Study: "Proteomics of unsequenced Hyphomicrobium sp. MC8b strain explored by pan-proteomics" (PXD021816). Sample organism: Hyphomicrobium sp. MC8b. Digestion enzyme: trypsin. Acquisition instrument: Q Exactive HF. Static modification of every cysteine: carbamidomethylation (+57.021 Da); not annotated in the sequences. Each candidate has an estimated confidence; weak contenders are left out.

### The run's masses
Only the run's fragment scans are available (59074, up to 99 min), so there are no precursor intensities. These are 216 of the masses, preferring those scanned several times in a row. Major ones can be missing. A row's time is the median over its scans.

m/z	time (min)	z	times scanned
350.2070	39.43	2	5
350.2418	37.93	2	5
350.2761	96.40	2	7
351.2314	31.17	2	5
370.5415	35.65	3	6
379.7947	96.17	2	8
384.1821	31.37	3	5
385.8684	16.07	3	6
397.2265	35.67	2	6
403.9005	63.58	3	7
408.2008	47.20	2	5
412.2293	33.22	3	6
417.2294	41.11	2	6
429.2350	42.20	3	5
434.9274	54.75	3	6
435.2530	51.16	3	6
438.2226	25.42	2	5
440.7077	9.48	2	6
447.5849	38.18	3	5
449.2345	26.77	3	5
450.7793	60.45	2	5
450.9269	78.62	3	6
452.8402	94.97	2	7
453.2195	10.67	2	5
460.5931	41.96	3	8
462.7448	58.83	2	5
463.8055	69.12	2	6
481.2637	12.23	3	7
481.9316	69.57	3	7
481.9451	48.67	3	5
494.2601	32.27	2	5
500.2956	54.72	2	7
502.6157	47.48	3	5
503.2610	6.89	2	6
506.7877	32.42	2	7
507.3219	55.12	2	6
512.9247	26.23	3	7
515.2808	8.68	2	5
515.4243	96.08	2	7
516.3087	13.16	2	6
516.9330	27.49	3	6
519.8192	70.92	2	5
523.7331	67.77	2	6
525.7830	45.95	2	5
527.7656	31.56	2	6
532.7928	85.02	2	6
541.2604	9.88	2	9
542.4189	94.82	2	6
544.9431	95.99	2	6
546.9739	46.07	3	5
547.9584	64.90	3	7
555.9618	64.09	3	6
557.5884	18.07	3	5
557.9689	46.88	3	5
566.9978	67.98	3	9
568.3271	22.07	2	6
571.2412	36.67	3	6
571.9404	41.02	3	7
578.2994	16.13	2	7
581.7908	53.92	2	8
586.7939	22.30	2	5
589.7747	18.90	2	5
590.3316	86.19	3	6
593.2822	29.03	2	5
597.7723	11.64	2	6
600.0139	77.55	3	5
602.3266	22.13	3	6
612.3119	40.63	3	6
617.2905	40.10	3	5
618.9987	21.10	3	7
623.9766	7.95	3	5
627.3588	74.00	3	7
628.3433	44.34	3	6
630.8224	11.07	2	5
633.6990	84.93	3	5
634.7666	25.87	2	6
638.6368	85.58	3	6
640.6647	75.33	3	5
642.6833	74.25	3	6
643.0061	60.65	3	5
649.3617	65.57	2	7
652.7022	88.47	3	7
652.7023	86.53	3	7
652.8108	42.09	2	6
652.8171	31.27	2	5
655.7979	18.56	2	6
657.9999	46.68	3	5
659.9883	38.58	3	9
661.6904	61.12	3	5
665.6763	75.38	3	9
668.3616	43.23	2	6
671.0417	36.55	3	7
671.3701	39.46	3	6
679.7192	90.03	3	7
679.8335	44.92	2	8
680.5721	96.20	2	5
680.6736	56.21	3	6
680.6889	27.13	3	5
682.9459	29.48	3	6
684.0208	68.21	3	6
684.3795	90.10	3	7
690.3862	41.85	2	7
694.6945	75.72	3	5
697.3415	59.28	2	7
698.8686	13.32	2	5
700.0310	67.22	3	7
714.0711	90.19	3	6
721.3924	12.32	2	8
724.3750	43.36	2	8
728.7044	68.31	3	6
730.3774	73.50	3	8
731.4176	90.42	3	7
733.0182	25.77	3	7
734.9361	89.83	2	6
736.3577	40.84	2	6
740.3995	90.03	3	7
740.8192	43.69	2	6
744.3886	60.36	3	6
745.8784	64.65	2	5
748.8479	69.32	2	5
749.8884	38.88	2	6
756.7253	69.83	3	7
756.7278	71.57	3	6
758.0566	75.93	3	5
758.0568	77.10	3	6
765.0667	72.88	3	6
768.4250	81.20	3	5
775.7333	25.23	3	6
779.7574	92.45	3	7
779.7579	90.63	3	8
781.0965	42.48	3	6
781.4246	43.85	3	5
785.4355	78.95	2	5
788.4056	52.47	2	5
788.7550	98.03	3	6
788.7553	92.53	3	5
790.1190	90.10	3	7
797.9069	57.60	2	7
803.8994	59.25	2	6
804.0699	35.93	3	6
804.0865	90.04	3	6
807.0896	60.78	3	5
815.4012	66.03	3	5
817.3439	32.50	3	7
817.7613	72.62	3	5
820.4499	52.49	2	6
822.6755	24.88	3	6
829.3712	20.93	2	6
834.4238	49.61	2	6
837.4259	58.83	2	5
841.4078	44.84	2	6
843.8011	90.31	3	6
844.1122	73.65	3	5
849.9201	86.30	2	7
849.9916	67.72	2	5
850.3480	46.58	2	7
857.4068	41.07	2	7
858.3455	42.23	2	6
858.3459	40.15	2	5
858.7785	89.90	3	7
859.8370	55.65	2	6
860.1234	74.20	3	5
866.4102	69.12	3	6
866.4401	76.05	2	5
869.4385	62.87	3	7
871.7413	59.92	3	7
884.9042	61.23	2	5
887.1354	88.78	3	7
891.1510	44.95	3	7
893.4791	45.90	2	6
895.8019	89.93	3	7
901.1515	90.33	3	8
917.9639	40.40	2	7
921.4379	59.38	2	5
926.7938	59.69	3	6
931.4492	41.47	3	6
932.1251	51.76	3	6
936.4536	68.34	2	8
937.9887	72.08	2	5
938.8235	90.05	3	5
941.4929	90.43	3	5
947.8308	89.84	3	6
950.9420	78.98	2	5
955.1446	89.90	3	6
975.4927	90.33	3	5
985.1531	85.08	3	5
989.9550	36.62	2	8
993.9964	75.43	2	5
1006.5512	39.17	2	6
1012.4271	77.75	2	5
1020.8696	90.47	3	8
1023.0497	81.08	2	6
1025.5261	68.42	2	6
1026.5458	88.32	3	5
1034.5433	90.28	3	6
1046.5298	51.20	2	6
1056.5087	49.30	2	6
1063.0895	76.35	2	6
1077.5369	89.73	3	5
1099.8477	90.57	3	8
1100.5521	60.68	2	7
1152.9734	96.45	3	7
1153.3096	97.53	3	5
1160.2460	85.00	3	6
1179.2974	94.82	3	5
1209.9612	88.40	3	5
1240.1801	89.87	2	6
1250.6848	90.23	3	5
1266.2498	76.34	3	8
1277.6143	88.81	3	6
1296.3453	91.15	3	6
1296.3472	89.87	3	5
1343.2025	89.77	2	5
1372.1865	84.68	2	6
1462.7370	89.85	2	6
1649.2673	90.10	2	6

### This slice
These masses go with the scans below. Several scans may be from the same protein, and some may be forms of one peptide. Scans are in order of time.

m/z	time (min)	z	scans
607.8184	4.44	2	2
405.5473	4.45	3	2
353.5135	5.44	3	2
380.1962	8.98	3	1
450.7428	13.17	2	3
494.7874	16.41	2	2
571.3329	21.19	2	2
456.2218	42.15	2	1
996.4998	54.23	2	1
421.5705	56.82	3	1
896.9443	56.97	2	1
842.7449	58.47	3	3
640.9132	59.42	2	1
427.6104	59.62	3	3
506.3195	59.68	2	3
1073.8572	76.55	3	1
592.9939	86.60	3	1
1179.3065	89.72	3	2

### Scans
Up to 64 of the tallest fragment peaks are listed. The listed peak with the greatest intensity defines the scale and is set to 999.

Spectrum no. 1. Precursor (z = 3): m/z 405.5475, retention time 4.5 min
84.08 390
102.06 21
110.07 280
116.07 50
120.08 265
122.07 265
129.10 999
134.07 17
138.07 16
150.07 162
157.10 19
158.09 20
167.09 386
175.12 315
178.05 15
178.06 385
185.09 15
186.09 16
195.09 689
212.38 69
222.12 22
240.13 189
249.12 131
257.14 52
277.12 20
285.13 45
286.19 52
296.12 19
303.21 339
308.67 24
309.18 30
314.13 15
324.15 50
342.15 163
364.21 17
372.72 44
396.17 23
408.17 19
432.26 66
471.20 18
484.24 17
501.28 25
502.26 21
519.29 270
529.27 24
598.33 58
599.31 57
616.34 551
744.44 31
Assignment: GHFEKPSEKR (confidence 99%)
Annotated peaks: 84.08 -> immonium K-17 | 102.06 -> immonium E | 110.07 -> immonium H | 120.08 -> immonium F | 157.10 -> int. PS-28 | 158.09 -> y1-17 | 167.09 -> a2 | 175.12 -> y1 | 185.09 -> int. PS | 195.09 -> b2 | 249.12 -> int. FE-28 | 257.14 -> int. HF-28 | 277.12 -> int. FE | 285.13 -> int. HF | 286.19 -> y2-17 | 296.12 -> int. PSE-18 | 303.21 -> y2 | 308.67 -> y5(2+) | 314.13 -> int. PSE | 324.15 -> b3-18 | 342.15 -> b3 | 364.21 -> y6-17(2+) | 372.72 -> y6(2+) | 432.26 -> y3 | 471.20 -> b4 | 501.28 -> y4-18 | 502.26 -> y4-17 | 519.29 -> y4 | 598.33 -> y5-18 | 599.31 -> y5-17 | 616.34 -> y5 | 744.44 -> y6

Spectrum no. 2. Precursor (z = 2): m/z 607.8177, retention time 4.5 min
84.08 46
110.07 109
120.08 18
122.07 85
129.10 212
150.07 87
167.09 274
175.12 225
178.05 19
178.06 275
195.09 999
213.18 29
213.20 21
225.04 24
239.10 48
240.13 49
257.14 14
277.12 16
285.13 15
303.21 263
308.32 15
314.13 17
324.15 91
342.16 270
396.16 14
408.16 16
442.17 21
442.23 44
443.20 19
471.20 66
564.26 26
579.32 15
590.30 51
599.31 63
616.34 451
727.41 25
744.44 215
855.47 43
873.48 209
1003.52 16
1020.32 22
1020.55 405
Same neutral mass as scan 1, in a different charge state and at about the same time. The peaks in common include scan 1's b2, b3, b4, y1, y2, y5 and y6.
Assignment: GHFEKPSEKR (confidence 99%)
Annotated peaks: 84.08 -> immonium K-17 | 110.07 -> immonium H | 120.08 -> immonium F | 167.09 -> a2 | 175.12 -> y1 | 195.09 -> b2 | 257.14 -> int. HF-28 | 277.12 -> int. FE | 285.13 -> int. HF | 303.21 -> y2 | 314.13 -> int. PSE | 324.15 -> b3-18 | 342.16 -> b3 | 442.23 -> int. EKPS | 443.20 -> a4 | 471.20 -> b4 | 616.34 -> y5 | 727.41 -> y6-17 | 744.44 -> y6 | 855.47 -> y7-18 | 873.48 -> y7 | 1003.52 -> y8-17 | 1020.55 -> y8

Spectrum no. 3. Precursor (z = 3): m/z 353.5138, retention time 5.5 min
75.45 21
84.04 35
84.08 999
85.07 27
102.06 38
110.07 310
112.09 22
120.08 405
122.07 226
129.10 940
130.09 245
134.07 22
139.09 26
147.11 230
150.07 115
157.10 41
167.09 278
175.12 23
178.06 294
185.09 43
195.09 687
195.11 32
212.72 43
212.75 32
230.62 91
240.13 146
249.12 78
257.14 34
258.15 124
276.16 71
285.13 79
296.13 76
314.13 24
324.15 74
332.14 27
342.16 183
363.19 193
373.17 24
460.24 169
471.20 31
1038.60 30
Relative to scan 1, the neutral mass is about 156.10 Da lighter. The peaks in common include scan 1's b2, b3 and b4. Shifted by that mass, divided by the ion's charge: scan 1's y2 to 147.11 (y1 here), y3 to 276.16 (y2 here), y4 to 363.19 (y3 here), y5 to 460.24 (y4 here), y5(2+) to 230.62 (y4(2+) here).
Assignment: GHFEKPSEK (confidence 99%)
Annotated peaks: 84.04 -> immonium E-18 | 84.08 -> immonium K-17 | 102.06 -> immonium E | 110.07 -> immonium H | 120.08 -> immonium F | 129.10 -> y1-18 | 130.09 -> y1-17 | 147.11 -> y1 | 157.10 -> int. PS-28 | 167.09 -> a2 | 185.09 -> int. PS | 195.09 -> b2 | 230.62 -> y4(2+) | 257.14 -> int. HF-28 | 258.15 -> y2-18 | 276.16 -> y2 | 285.13 -> int. HF | 296.13 -> int. PSE-18 | 314.13 -> int. PSE | 324.15 -> b3-18 | 342.16 -> b3 | 363.19 -> y3 | 460.24 -> y4 | 471.20 -> b4

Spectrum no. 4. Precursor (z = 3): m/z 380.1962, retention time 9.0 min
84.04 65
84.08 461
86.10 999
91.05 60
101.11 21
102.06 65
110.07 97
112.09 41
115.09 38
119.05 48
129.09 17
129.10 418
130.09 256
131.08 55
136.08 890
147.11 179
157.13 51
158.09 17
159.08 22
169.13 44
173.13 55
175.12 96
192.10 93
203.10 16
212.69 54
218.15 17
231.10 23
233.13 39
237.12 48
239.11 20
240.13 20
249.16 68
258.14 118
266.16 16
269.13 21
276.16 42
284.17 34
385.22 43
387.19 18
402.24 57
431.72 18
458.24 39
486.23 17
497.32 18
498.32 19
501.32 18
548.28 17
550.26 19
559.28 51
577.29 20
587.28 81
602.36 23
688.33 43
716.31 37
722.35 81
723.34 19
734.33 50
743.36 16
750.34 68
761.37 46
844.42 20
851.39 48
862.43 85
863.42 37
Assignment: IYSDRVEEK (confidence 75%)
Annotated peaks: 84.04 -> immonium E-18 | 84.08 -> immonium K-17 | 86.10 -> immonium L/I | 101.11 -> immonium K | 102.06 -> immonium E | 112.09 -> immonium R-17 | 129.10 -> y1-18 | 130.09 -> y1-17 | 136.08 -> immonium Y | 147.11 -> y1 | 203.10 -> y3(2+) | 249.16 -> a2 | 258.14 -> y2-18 | 276.16 -> y2 | 385.22 -> int. RVE | 431.72 -> y7(2+) | 458.24 -> int. SDRV | 844.42 -> y7-18 | 862.43 -> y7

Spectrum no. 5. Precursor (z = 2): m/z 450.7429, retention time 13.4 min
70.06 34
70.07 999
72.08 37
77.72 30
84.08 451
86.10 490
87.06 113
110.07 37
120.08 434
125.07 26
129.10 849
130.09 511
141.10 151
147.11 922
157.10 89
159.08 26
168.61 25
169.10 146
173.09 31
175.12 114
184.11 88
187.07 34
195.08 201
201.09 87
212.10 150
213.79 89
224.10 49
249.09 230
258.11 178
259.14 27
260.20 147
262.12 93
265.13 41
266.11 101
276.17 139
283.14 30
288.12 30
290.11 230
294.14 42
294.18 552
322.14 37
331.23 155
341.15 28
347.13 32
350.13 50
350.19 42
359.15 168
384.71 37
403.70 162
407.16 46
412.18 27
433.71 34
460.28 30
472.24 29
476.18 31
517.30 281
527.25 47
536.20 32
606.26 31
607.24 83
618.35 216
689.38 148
Assignment: NPATGEAIK (confidence 99%)
Annotated peaks: 70.07 -> immonium P | 84.08 -> immonium K-17 | 86.10 -> immonium L/I | 87.06 -> a1 | 129.10 -> y1-18 | 130.09 -> y1-17 | 141.10 -> int. PA-28 | 147.11 -> y1 | 159.08 -> int. TG | 169.10 -> int. PA | 173.09 -> int. AT | 184.11 -> a2 | 187.07 -> int. GE | 195.08 -> b2-17 | 201.09 -> int. EA | 212.10 -> b2 | 258.11 -> int. GEA | 260.20 -> y2 | 265.13 -> b3-18 | 266.11 -> b3-17 | 283.14 -> b3 | 288.12 -> int. TGE | 331.23 -> y3 | 359.15 -> int. ATGE | 384.71 -> y8-18(2+) | 460.28 -> y4 | 517.30 -> y5 | 527.25 -> int. PATGEA | 618.35 -> y6 | 689.38 -> y7

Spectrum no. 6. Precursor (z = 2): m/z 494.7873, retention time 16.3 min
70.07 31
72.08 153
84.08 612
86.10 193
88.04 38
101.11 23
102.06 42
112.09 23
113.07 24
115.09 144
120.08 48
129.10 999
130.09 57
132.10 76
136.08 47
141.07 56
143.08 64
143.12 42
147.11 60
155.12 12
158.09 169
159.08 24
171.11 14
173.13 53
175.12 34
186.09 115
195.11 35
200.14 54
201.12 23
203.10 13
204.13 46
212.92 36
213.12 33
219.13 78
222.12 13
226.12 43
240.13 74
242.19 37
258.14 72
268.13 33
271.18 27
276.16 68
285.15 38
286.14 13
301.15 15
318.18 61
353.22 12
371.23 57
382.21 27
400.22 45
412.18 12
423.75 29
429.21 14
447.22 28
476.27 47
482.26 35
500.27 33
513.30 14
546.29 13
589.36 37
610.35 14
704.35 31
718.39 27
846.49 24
Assignment: AAKELKESI (confidence 99%)
Annotated peaks: 84.08 -> immonium K-17 | 86.10 -> immonium L/I | 101.11 -> immonium K | 102.06 -> immonium E | 115.09 -> a2 | 132.10 -> y1 | 143.08 -> b2 | 201.12 -> y2-18 | 219.13 -> y2 | 271.18 -> b3 | 382.21 -> b4-18 | 400.22 -> b4 | 423.75 -> y7(2+) | 476.27 -> y4 | 513.30 -> b5 | 589.36 -> y5 | 718.39 -> y6 | 846.49 -> y7

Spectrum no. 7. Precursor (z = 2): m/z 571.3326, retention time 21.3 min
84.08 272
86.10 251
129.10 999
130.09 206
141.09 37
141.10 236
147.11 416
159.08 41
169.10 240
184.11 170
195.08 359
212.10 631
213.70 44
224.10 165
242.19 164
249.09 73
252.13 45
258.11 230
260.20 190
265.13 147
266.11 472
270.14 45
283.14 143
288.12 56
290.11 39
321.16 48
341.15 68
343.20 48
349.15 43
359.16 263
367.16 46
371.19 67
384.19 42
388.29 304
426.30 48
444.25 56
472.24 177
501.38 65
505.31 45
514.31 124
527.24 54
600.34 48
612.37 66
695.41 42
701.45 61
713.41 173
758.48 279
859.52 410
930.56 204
Relative to scan 5, the neutral mass is about 241.18 Da heavier. Shared peaks include scan 5's b2, b3, y1 and y2. Shifted by that mass: scan 5's y4 to 701.45 (y6 here), y5 to 758.48 (y7 here), y6 to 859.52 (y8 here), y7 to 930.56 (y9 here).
Assignment: NPATGEAIKIK (confidence 99%)
Annotated peaks: 84.08 -> immonium K-17 | 86.10 -> immonium L/I | 129.10 -> y1-18 | 130.09 -> y1-17 | 141.10 -> int. PA-28 | 147.11 -> y1 | 159.08 -> int. TG | 169.10 -> int. PA | 184.11 -> a2 | 195.08 -> b2-17 | 212.10 -> b2 | 242.19 -> y2-18 | 252.13 -> int. PAT-18 | 258.11 -> int. GEA | 260.20 -> y2 | 265.13 -> b3-18 | 266.11 -> b3-17 | 270.14 -> int. PAT | 283.14 -> b3 | 288.12 -> int. TGE | 359.16 -> int. ATGE | 367.16 -> b4-17 | 371.19 -> int. GEAI | 384.19 -> b4 | 388.29 -> y3 | 426.30 -> int. AIKI | 501.38 -> y4 | 505.31 -> y10-18(2+) | 514.31 -> y10(2+) | 527.24 -> int. PATGEA | 701.45 -> y6 | 758.48 -> y7 | 859.52 -> y8 | 930.56 -> y9

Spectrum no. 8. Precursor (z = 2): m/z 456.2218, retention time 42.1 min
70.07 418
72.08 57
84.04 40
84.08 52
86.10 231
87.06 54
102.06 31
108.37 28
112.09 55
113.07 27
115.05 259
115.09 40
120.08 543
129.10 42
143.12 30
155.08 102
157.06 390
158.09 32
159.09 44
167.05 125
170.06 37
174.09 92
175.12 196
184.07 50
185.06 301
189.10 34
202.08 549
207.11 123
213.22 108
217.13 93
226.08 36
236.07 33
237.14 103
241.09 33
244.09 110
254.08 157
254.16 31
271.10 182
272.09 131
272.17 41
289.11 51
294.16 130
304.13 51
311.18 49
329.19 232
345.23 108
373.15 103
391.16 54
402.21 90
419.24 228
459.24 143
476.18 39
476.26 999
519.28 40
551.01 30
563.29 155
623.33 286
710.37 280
Assignment: SNSFGPRF (confidence 75%)
Annotated peaks: 70.07 -> immonium P | 87.06 -> immonium N | 112.09 -> immonium R-17 | 120.08 -> immonium F | 155.08 -> int. GP | 174.09 -> a2 | 184.07 -> b2-18 | 185.06 -> b2-17 | 202.08 -> b2 | 254.16 -> int. PR | 271.10 -> b3-18 | 272.09 -> b3-17 | 289.11 -> b3 | 311.18 -> int. GPR | 402.21 -> y3-17 | 419.24 -> y3 | 459.24 -> y4-17 | 476.26 -> y4 | 623.33 -> y5 | 710.37 -> y6

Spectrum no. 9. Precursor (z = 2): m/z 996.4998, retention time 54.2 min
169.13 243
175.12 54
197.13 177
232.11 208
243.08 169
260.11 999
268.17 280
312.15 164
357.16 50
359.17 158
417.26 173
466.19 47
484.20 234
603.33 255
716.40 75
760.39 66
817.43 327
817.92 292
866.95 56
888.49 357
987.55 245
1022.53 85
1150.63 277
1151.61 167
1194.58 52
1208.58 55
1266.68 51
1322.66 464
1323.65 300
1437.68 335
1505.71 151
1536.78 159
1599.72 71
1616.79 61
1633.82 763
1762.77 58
Assignment: VCVPAE(me)GDYVATVGE(me)NRK (confidence 75%) / VCVPAE(me)GDYVATVGENR(me)K (confidence 10%)
Localization is not certain.
Annotated peaks (first sequence): 169.13 -> int. VP-28 | 197.13 -> int. VP | 232.11 -> a2 | 260.11 -> b2 | 268.17 -> int. VPA | 312.15 -> int. PAE(me) | 357.16 -> int. CVP | 359.17 -> b3 | 417.26 -> y3 | 484.20 -> int. PAE(me)GD | 716.40 -> y6 | 866.95 -> y16(2+) | 888.49 -> y8 | 987.55 -> y9 | 1150.63 -> y10 | 1322.66 -> y12 | 1536.78 -> y14 | 1616.79 -> y15-17 | 1633.82 -> y15

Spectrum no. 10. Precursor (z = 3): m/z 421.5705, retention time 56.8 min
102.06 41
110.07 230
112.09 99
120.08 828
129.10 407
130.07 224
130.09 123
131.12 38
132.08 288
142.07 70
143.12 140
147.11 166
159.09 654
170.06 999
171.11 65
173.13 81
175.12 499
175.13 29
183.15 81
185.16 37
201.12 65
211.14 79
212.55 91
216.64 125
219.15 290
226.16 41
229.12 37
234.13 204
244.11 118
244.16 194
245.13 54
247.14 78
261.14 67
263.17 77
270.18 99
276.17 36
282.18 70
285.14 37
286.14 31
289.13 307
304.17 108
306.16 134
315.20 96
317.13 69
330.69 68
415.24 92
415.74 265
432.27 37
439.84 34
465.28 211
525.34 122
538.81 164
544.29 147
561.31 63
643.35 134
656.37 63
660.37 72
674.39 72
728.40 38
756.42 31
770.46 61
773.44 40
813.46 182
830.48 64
Assignment: WFVGLVETRR (confidence 99%)
Annotated peaks: 102.06 -> immonium E | 112.09 -> immonium R-17 | 120.08 -> immonium F | 159.09 -> immonium W | 175.12 -> y1 | 216.64 -> y3(2+) | 270.18 -> int. VGL | 304.17 -> int. FVG | 306.16 -> a2 | 330.69 -> y5(2+) | 415.24 -> y3-17 | 415.74 -> y7(2+) | 432.27 -> y3 | 465.28 -> y8(2+) | 538.81 -> y9(2+) | 544.29 -> y4-17 | 561.31 -> y4 | 643.35 -> y5-17 | 813.46 -> y7-17 | 830.48 -> y7

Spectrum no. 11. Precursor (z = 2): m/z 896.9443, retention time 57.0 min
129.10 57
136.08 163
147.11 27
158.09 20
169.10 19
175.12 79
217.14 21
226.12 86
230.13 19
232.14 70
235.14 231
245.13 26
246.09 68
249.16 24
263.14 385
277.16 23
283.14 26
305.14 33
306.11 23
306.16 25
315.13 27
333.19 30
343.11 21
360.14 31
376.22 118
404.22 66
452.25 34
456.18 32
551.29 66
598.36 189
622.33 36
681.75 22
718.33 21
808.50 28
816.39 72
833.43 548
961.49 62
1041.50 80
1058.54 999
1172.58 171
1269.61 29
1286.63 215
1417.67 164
Assignment: VYIMNNPQPNAFATGR (confidence 99%)
Annotated peaks: 136.08 -> immonium Y | 158.09 -> y1-17 | 175.12 -> y1 | 226.12 -> int. PQ | 232.14 -> y2 | 235.14 -> a2 | 245.13 -> b2-18 | 246.09 -> int. MN | 263.14 -> b2 | 277.16 -> int. YI | 283.14 -> int. PNA | 333.19 -> y3 | 360.14 -> int. MNN | 376.22 -> b3 | 404.22 -> y4 | 551.29 -> y5 | 622.33 -> y6 | 718.33 -> b6-17 | 816.39 -> y8-17 | 833.43 -> y8 | 961.49 -> y9 | 1058.54 -> y10 | 1172.58 -> y11 | 1286.63 -> y12 | 1417.67 -> y13

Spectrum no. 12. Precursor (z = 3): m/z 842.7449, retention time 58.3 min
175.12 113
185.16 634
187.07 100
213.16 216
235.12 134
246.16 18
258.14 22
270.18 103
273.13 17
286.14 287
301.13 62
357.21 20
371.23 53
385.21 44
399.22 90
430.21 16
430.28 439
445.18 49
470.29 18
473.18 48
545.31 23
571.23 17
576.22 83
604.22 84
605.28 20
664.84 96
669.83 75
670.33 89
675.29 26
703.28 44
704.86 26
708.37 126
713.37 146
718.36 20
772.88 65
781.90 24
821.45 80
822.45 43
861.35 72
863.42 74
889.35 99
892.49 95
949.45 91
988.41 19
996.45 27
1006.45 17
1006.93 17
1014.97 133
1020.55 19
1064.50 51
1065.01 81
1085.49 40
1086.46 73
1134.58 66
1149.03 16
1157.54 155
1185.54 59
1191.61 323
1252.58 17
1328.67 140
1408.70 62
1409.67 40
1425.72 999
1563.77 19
Assignment: IVGEVMGDYHPHGNQAIYDALAR (confidence 99%)
Annotated peaks: 175.12 -> y1 | 185.16 -> a2 | 187.07 -> int. GE | 213.16 -> b2 | 235.12 -> int. HP | 246.16 -> y2 | 270.18 -> b3 | 273.13 -> int. YH-28 | 286.14 -> int. VGE | 301.13 -> int. YH | 371.23 -> a4 | 385.21 -> int. VGEV | 399.22 -> b4 | 430.28 -> y4 | 473.18 -> int. GDYH | 545.31 -> y5 | 605.28 -> int. PHGNQA | 664.84 -> y12(2+) | 704.86 -> y13-17(2+) | 708.37 -> y6 | 713.37 -> y13(2+) | 772.88 -> y14-18(2+) | 781.90 -> y14(2+) | 821.45 -> y7 | 863.42 -> y15(2+) | 892.49 -> y8 | 949.45 -> y17(2+) | 1006.45 -> y18-17(2+) | 1014.97 -> y18(2+) | 1020.55 -> y9 | 1064.50 -> y19(2+) | 1065.01 -> y19(2+) M+1 | 1134.58 -> y10 | 1149.03 -> y21-17(2+) | 1157.54 -> y21(2+) | 1191.61 -> y11 | 1328.67 -> y12 | 1408.70 -> y13-17 | 1425.72 -> y13

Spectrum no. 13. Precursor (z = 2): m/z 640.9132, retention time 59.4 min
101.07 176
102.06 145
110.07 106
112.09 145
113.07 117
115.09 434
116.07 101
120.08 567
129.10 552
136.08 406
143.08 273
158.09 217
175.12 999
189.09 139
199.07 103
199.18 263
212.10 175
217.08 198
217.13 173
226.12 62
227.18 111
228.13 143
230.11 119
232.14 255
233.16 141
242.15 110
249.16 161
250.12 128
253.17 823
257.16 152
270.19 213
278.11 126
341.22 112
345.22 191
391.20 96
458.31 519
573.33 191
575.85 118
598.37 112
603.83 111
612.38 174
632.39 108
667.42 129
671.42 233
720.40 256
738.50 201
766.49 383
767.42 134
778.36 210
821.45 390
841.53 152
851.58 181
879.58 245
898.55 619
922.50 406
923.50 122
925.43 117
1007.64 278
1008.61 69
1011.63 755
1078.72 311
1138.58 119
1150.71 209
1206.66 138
Assignment: IRIGGLGVLQVR (confidence 99%)
Annotated peaks: 101.07 -> immonium Q | 112.09 -> immonium R-17 | 158.09 -> y1-17 | 175.12 -> y1 | 228.13 -> int. IGG | 253.17 -> b2-17 | 257.16 -> y2-17 | 270.19 -> b2 | 341.22 -> int. VLQ | 575.85 -> y11-17(2+) | 632.39 -> precursor-17(2+) | 667.42 -> b7 | 671.42 -> y6 | 738.50 -> a8 | 766.49 -> b8 | 841.53 -> y8 | 851.58 -> a9 | 879.58 -> b9 | 898.55 -> y9 | 1007.64 -> b10 | 1011.63 -> y10 | 1150.71 -> y11-17

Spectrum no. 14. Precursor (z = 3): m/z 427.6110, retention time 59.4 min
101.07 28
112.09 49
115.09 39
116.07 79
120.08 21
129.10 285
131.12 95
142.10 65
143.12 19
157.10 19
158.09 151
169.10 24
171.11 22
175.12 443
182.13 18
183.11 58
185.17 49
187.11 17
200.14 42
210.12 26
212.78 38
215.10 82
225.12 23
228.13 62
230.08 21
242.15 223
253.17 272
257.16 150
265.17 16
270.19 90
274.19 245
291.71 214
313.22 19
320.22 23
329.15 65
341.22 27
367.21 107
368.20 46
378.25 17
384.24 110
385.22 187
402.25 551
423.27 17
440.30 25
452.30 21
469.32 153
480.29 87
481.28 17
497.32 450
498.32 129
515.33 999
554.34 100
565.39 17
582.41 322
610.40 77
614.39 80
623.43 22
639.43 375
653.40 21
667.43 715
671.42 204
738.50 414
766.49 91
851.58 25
Same neutral mass as scan 13, at another charge and at about the same time. Recurring here: scan 13's b2, b7, b8, y1 and y6.
Assignment: IRIGGLGVLQVR (confidence 99%)
Annotated peaks: 101.07 -> immonium Q | 112.09 -> immonium R-17 | 129.10 -> int. GV-28 | 143.12 -> int. IG-28 | 157.10 -> int. GV | 158.09 -> y1-17 | 171.11 -> int. IG | 175.12 -> y1 | 200.14 -> int. QV-28 | 228.13 -> int. QV | 242.15 -> int. LQ | 253.17 -> b2-17 | 257.16 -> y2-17 | 270.19 -> b2 | 274.19 -> y2 | 341.22 -> int. VLQ | 384.24 -> y3-18 | 385.22 -> y3-17 | 402.25 -> y3 | 423.27 -> b4-17 | 440.30 -> b4 | 469.32 -> a5 | 480.29 -> b5-17 | 497.32 -> b5 | 515.33 -> y4 | 582.41 -> a6 | 610.40 -> b6 | 614.39 -> y5 | 639.43 -> a7 | 667.43 -> b7 | 671.42 -> y6 | 738.50 -> a8 | 766.49 -> b8

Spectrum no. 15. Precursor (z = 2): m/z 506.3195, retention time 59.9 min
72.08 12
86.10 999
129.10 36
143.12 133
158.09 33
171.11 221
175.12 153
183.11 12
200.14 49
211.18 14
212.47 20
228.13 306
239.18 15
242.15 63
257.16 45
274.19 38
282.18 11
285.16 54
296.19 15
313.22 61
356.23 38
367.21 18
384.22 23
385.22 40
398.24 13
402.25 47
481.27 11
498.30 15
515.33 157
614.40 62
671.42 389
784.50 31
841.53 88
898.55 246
Relative to scan 14, this peptide measures about 269.19 Da lighter. Recurring here: that scan's y1, y2, y3, y4, y5 and y6. Moved by the same mass: that scan's b4 to 171.11 (b2 here), b5 to 228.13 (b3 here), b7 to 398.24 (b5 here).
Assignment: IGGLGVLQVR (confidence 99%)
Annotated peaks: 72.08 -> immonium V | 86.10 -> immonium L/I | 143.12 -> a2 | 158.09 -> y1-17 | 171.11 -> b2 | 175.12 -> y1 | 200.14 -> a3 | 228.13 -> b3 | 242.15 -> int. LQ | 257.16 -> y2-17 | 274.19 -> y2 | 285.16 -> int. GGLG | 385.22 -> y3-17 | 398.24 -> b5 | 402.25 -> y3 | 498.30 -> y4-17 | 515.33 -> y4 | 614.40 -> y5 | 671.42 -> y6 | 784.50 -> y7 | 841.53 -> y8 | 898.55 -> y9

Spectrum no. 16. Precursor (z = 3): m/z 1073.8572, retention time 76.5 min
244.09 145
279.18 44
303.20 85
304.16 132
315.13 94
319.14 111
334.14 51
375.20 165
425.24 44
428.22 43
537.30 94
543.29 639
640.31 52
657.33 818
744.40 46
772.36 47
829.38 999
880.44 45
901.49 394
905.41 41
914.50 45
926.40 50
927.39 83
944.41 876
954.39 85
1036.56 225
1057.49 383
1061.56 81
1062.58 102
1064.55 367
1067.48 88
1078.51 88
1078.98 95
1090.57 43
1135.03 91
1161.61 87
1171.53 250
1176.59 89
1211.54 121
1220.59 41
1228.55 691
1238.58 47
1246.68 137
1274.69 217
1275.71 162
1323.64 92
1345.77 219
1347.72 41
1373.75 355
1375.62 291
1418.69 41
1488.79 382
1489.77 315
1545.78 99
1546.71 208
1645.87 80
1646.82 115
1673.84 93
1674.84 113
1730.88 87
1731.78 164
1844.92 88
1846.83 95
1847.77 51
Assignment: LAQDFAVRYPLVDGQGNFGNIDGDNPAAER (confidence 99%)
Annotated peaks: 244.09 -> int. QD | 304.16 -> y2 | 315.13 -> int. AQD | 319.14 -> int. GNF | 334.14 -> int. DFA | 375.20 -> y3 | 425.24 -> int. PLVD | 428.22 -> b4 | 543.29 -> y5 | 640.31 -> y6-17 | 657.33 -> y6 | 772.36 -> y7 | 829.38 -> y8 | 901.49 -> b8 | 926.40 -> y9-18 | 927.39 -> y9-17 | 944.41 -> y9 | 1036.56 -> a9 | 1057.49 -> y10 | 1064.55 -> b9 | 1078.51 -> y21(2+) | 1161.61 -> b10 | 1171.53 -> y11 | 1211.54 -> y12-17 | 1228.55 -> y12 | 1274.69 -> b11 | 1373.75 -> b12 | 1375.62 -> y13 | 1488.79 -> b13 | 1545.78 -> b14 | 1546.71 -> y15 | 1645.87 -> a15 | 1673.84 -> b15 | 1674.84 -> b15 M+1 | 1730.88 -> b16 | 1731.78 -> y17 | 1844.92 -> b17 | 1846.83 -> y18

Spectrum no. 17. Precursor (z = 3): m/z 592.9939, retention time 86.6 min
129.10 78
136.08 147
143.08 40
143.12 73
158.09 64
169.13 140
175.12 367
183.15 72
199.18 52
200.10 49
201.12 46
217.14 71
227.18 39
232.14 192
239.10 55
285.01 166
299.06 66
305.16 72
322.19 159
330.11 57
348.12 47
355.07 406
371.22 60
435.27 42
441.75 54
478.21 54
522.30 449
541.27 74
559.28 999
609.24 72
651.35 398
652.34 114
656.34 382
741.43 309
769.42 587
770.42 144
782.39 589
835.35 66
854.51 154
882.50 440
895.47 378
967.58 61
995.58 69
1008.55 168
Assignment: no confident match

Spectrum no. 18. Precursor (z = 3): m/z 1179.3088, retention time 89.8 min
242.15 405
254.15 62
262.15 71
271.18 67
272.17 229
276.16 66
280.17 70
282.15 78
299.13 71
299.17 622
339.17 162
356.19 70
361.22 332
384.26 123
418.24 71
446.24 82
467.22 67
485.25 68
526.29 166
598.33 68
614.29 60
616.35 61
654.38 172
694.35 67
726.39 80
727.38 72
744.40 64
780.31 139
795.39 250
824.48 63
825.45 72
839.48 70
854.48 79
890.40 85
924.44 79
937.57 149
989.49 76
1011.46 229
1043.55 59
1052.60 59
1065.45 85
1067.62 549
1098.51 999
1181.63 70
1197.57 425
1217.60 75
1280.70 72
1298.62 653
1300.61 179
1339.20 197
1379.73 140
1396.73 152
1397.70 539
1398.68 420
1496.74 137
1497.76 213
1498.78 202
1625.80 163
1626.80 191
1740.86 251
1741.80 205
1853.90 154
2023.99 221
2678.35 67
Assignment: unassigned

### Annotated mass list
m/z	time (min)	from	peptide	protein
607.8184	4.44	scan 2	GHFEKPSEKR	rpsU
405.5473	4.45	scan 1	GHFEKPSEKR	rpsU
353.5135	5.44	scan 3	GHFEKPSEK	rpsU
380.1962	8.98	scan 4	IYSDRVEEK (uncertain)	-
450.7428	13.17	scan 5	NPATGEAIK	Histone-like DNA-binding protein (N0B1Z0)
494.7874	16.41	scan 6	AAKELKESI	Histone-like DNA-binding protein (N0B1Z0)
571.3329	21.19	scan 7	NPATGEAIKIK	Histone-like DNA-binding protein (N0B1Z0)
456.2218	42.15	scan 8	SNSFGPRF (uncertain)	parC, if the peptide is right
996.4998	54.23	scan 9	VCVPAE(me)GDYVATVGE(me)NRK (site uncertain)	parC
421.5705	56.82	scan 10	WFVGLVETRR	-
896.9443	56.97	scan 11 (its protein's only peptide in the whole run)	VYIMNNPQPNAFATGR	htpX (rests on one peptide)
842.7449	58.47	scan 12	IVGEVMGDYHPHGNQAIYDALAR	parC
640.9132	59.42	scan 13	IRIGGLGVLQVR	Histone-like DNA-binding protein (N0B1Z0)
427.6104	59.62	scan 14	IRIGGLGVLQVR	Histone-like DNA-binding protein (N0B1Z0)
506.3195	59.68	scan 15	IGGLGVLQVR	Histone-like DNA-binding protein (N0B1Z0)
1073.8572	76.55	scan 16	LAQDFAVRYPLVDGQGNFGNIDGDNPAAER	parC
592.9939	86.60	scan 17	not assigned	-
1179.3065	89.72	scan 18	not assigned	-

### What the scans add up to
- Scans 1, 2 and 3: 2 peptides of Small ribosomal subunit protein bS21 (rpsU, N0B9X2, Hyphomicrobium denitrificans). These scans cover residues 34-43 of its 111 residues.
- Scans 5, 6, 7, 13, 14 and 15: 5 peptides of Histone-like DNA-binding protein (HYPDE_22678, N0B1Z0, Hyphomicrobium denitrificans). These scans cover residues 56-67, 76-86 and 95-103 of its 103 residues.
- Scans 9, 12 and 16: 3 peptides of DNA topoisomerase 4 subunit A (parC, N0B3S7, Hyphomicrobium denitrificans). These scans cover residues 74-126 and 647-664 of its 749 residues. Scan 8 may belong here too.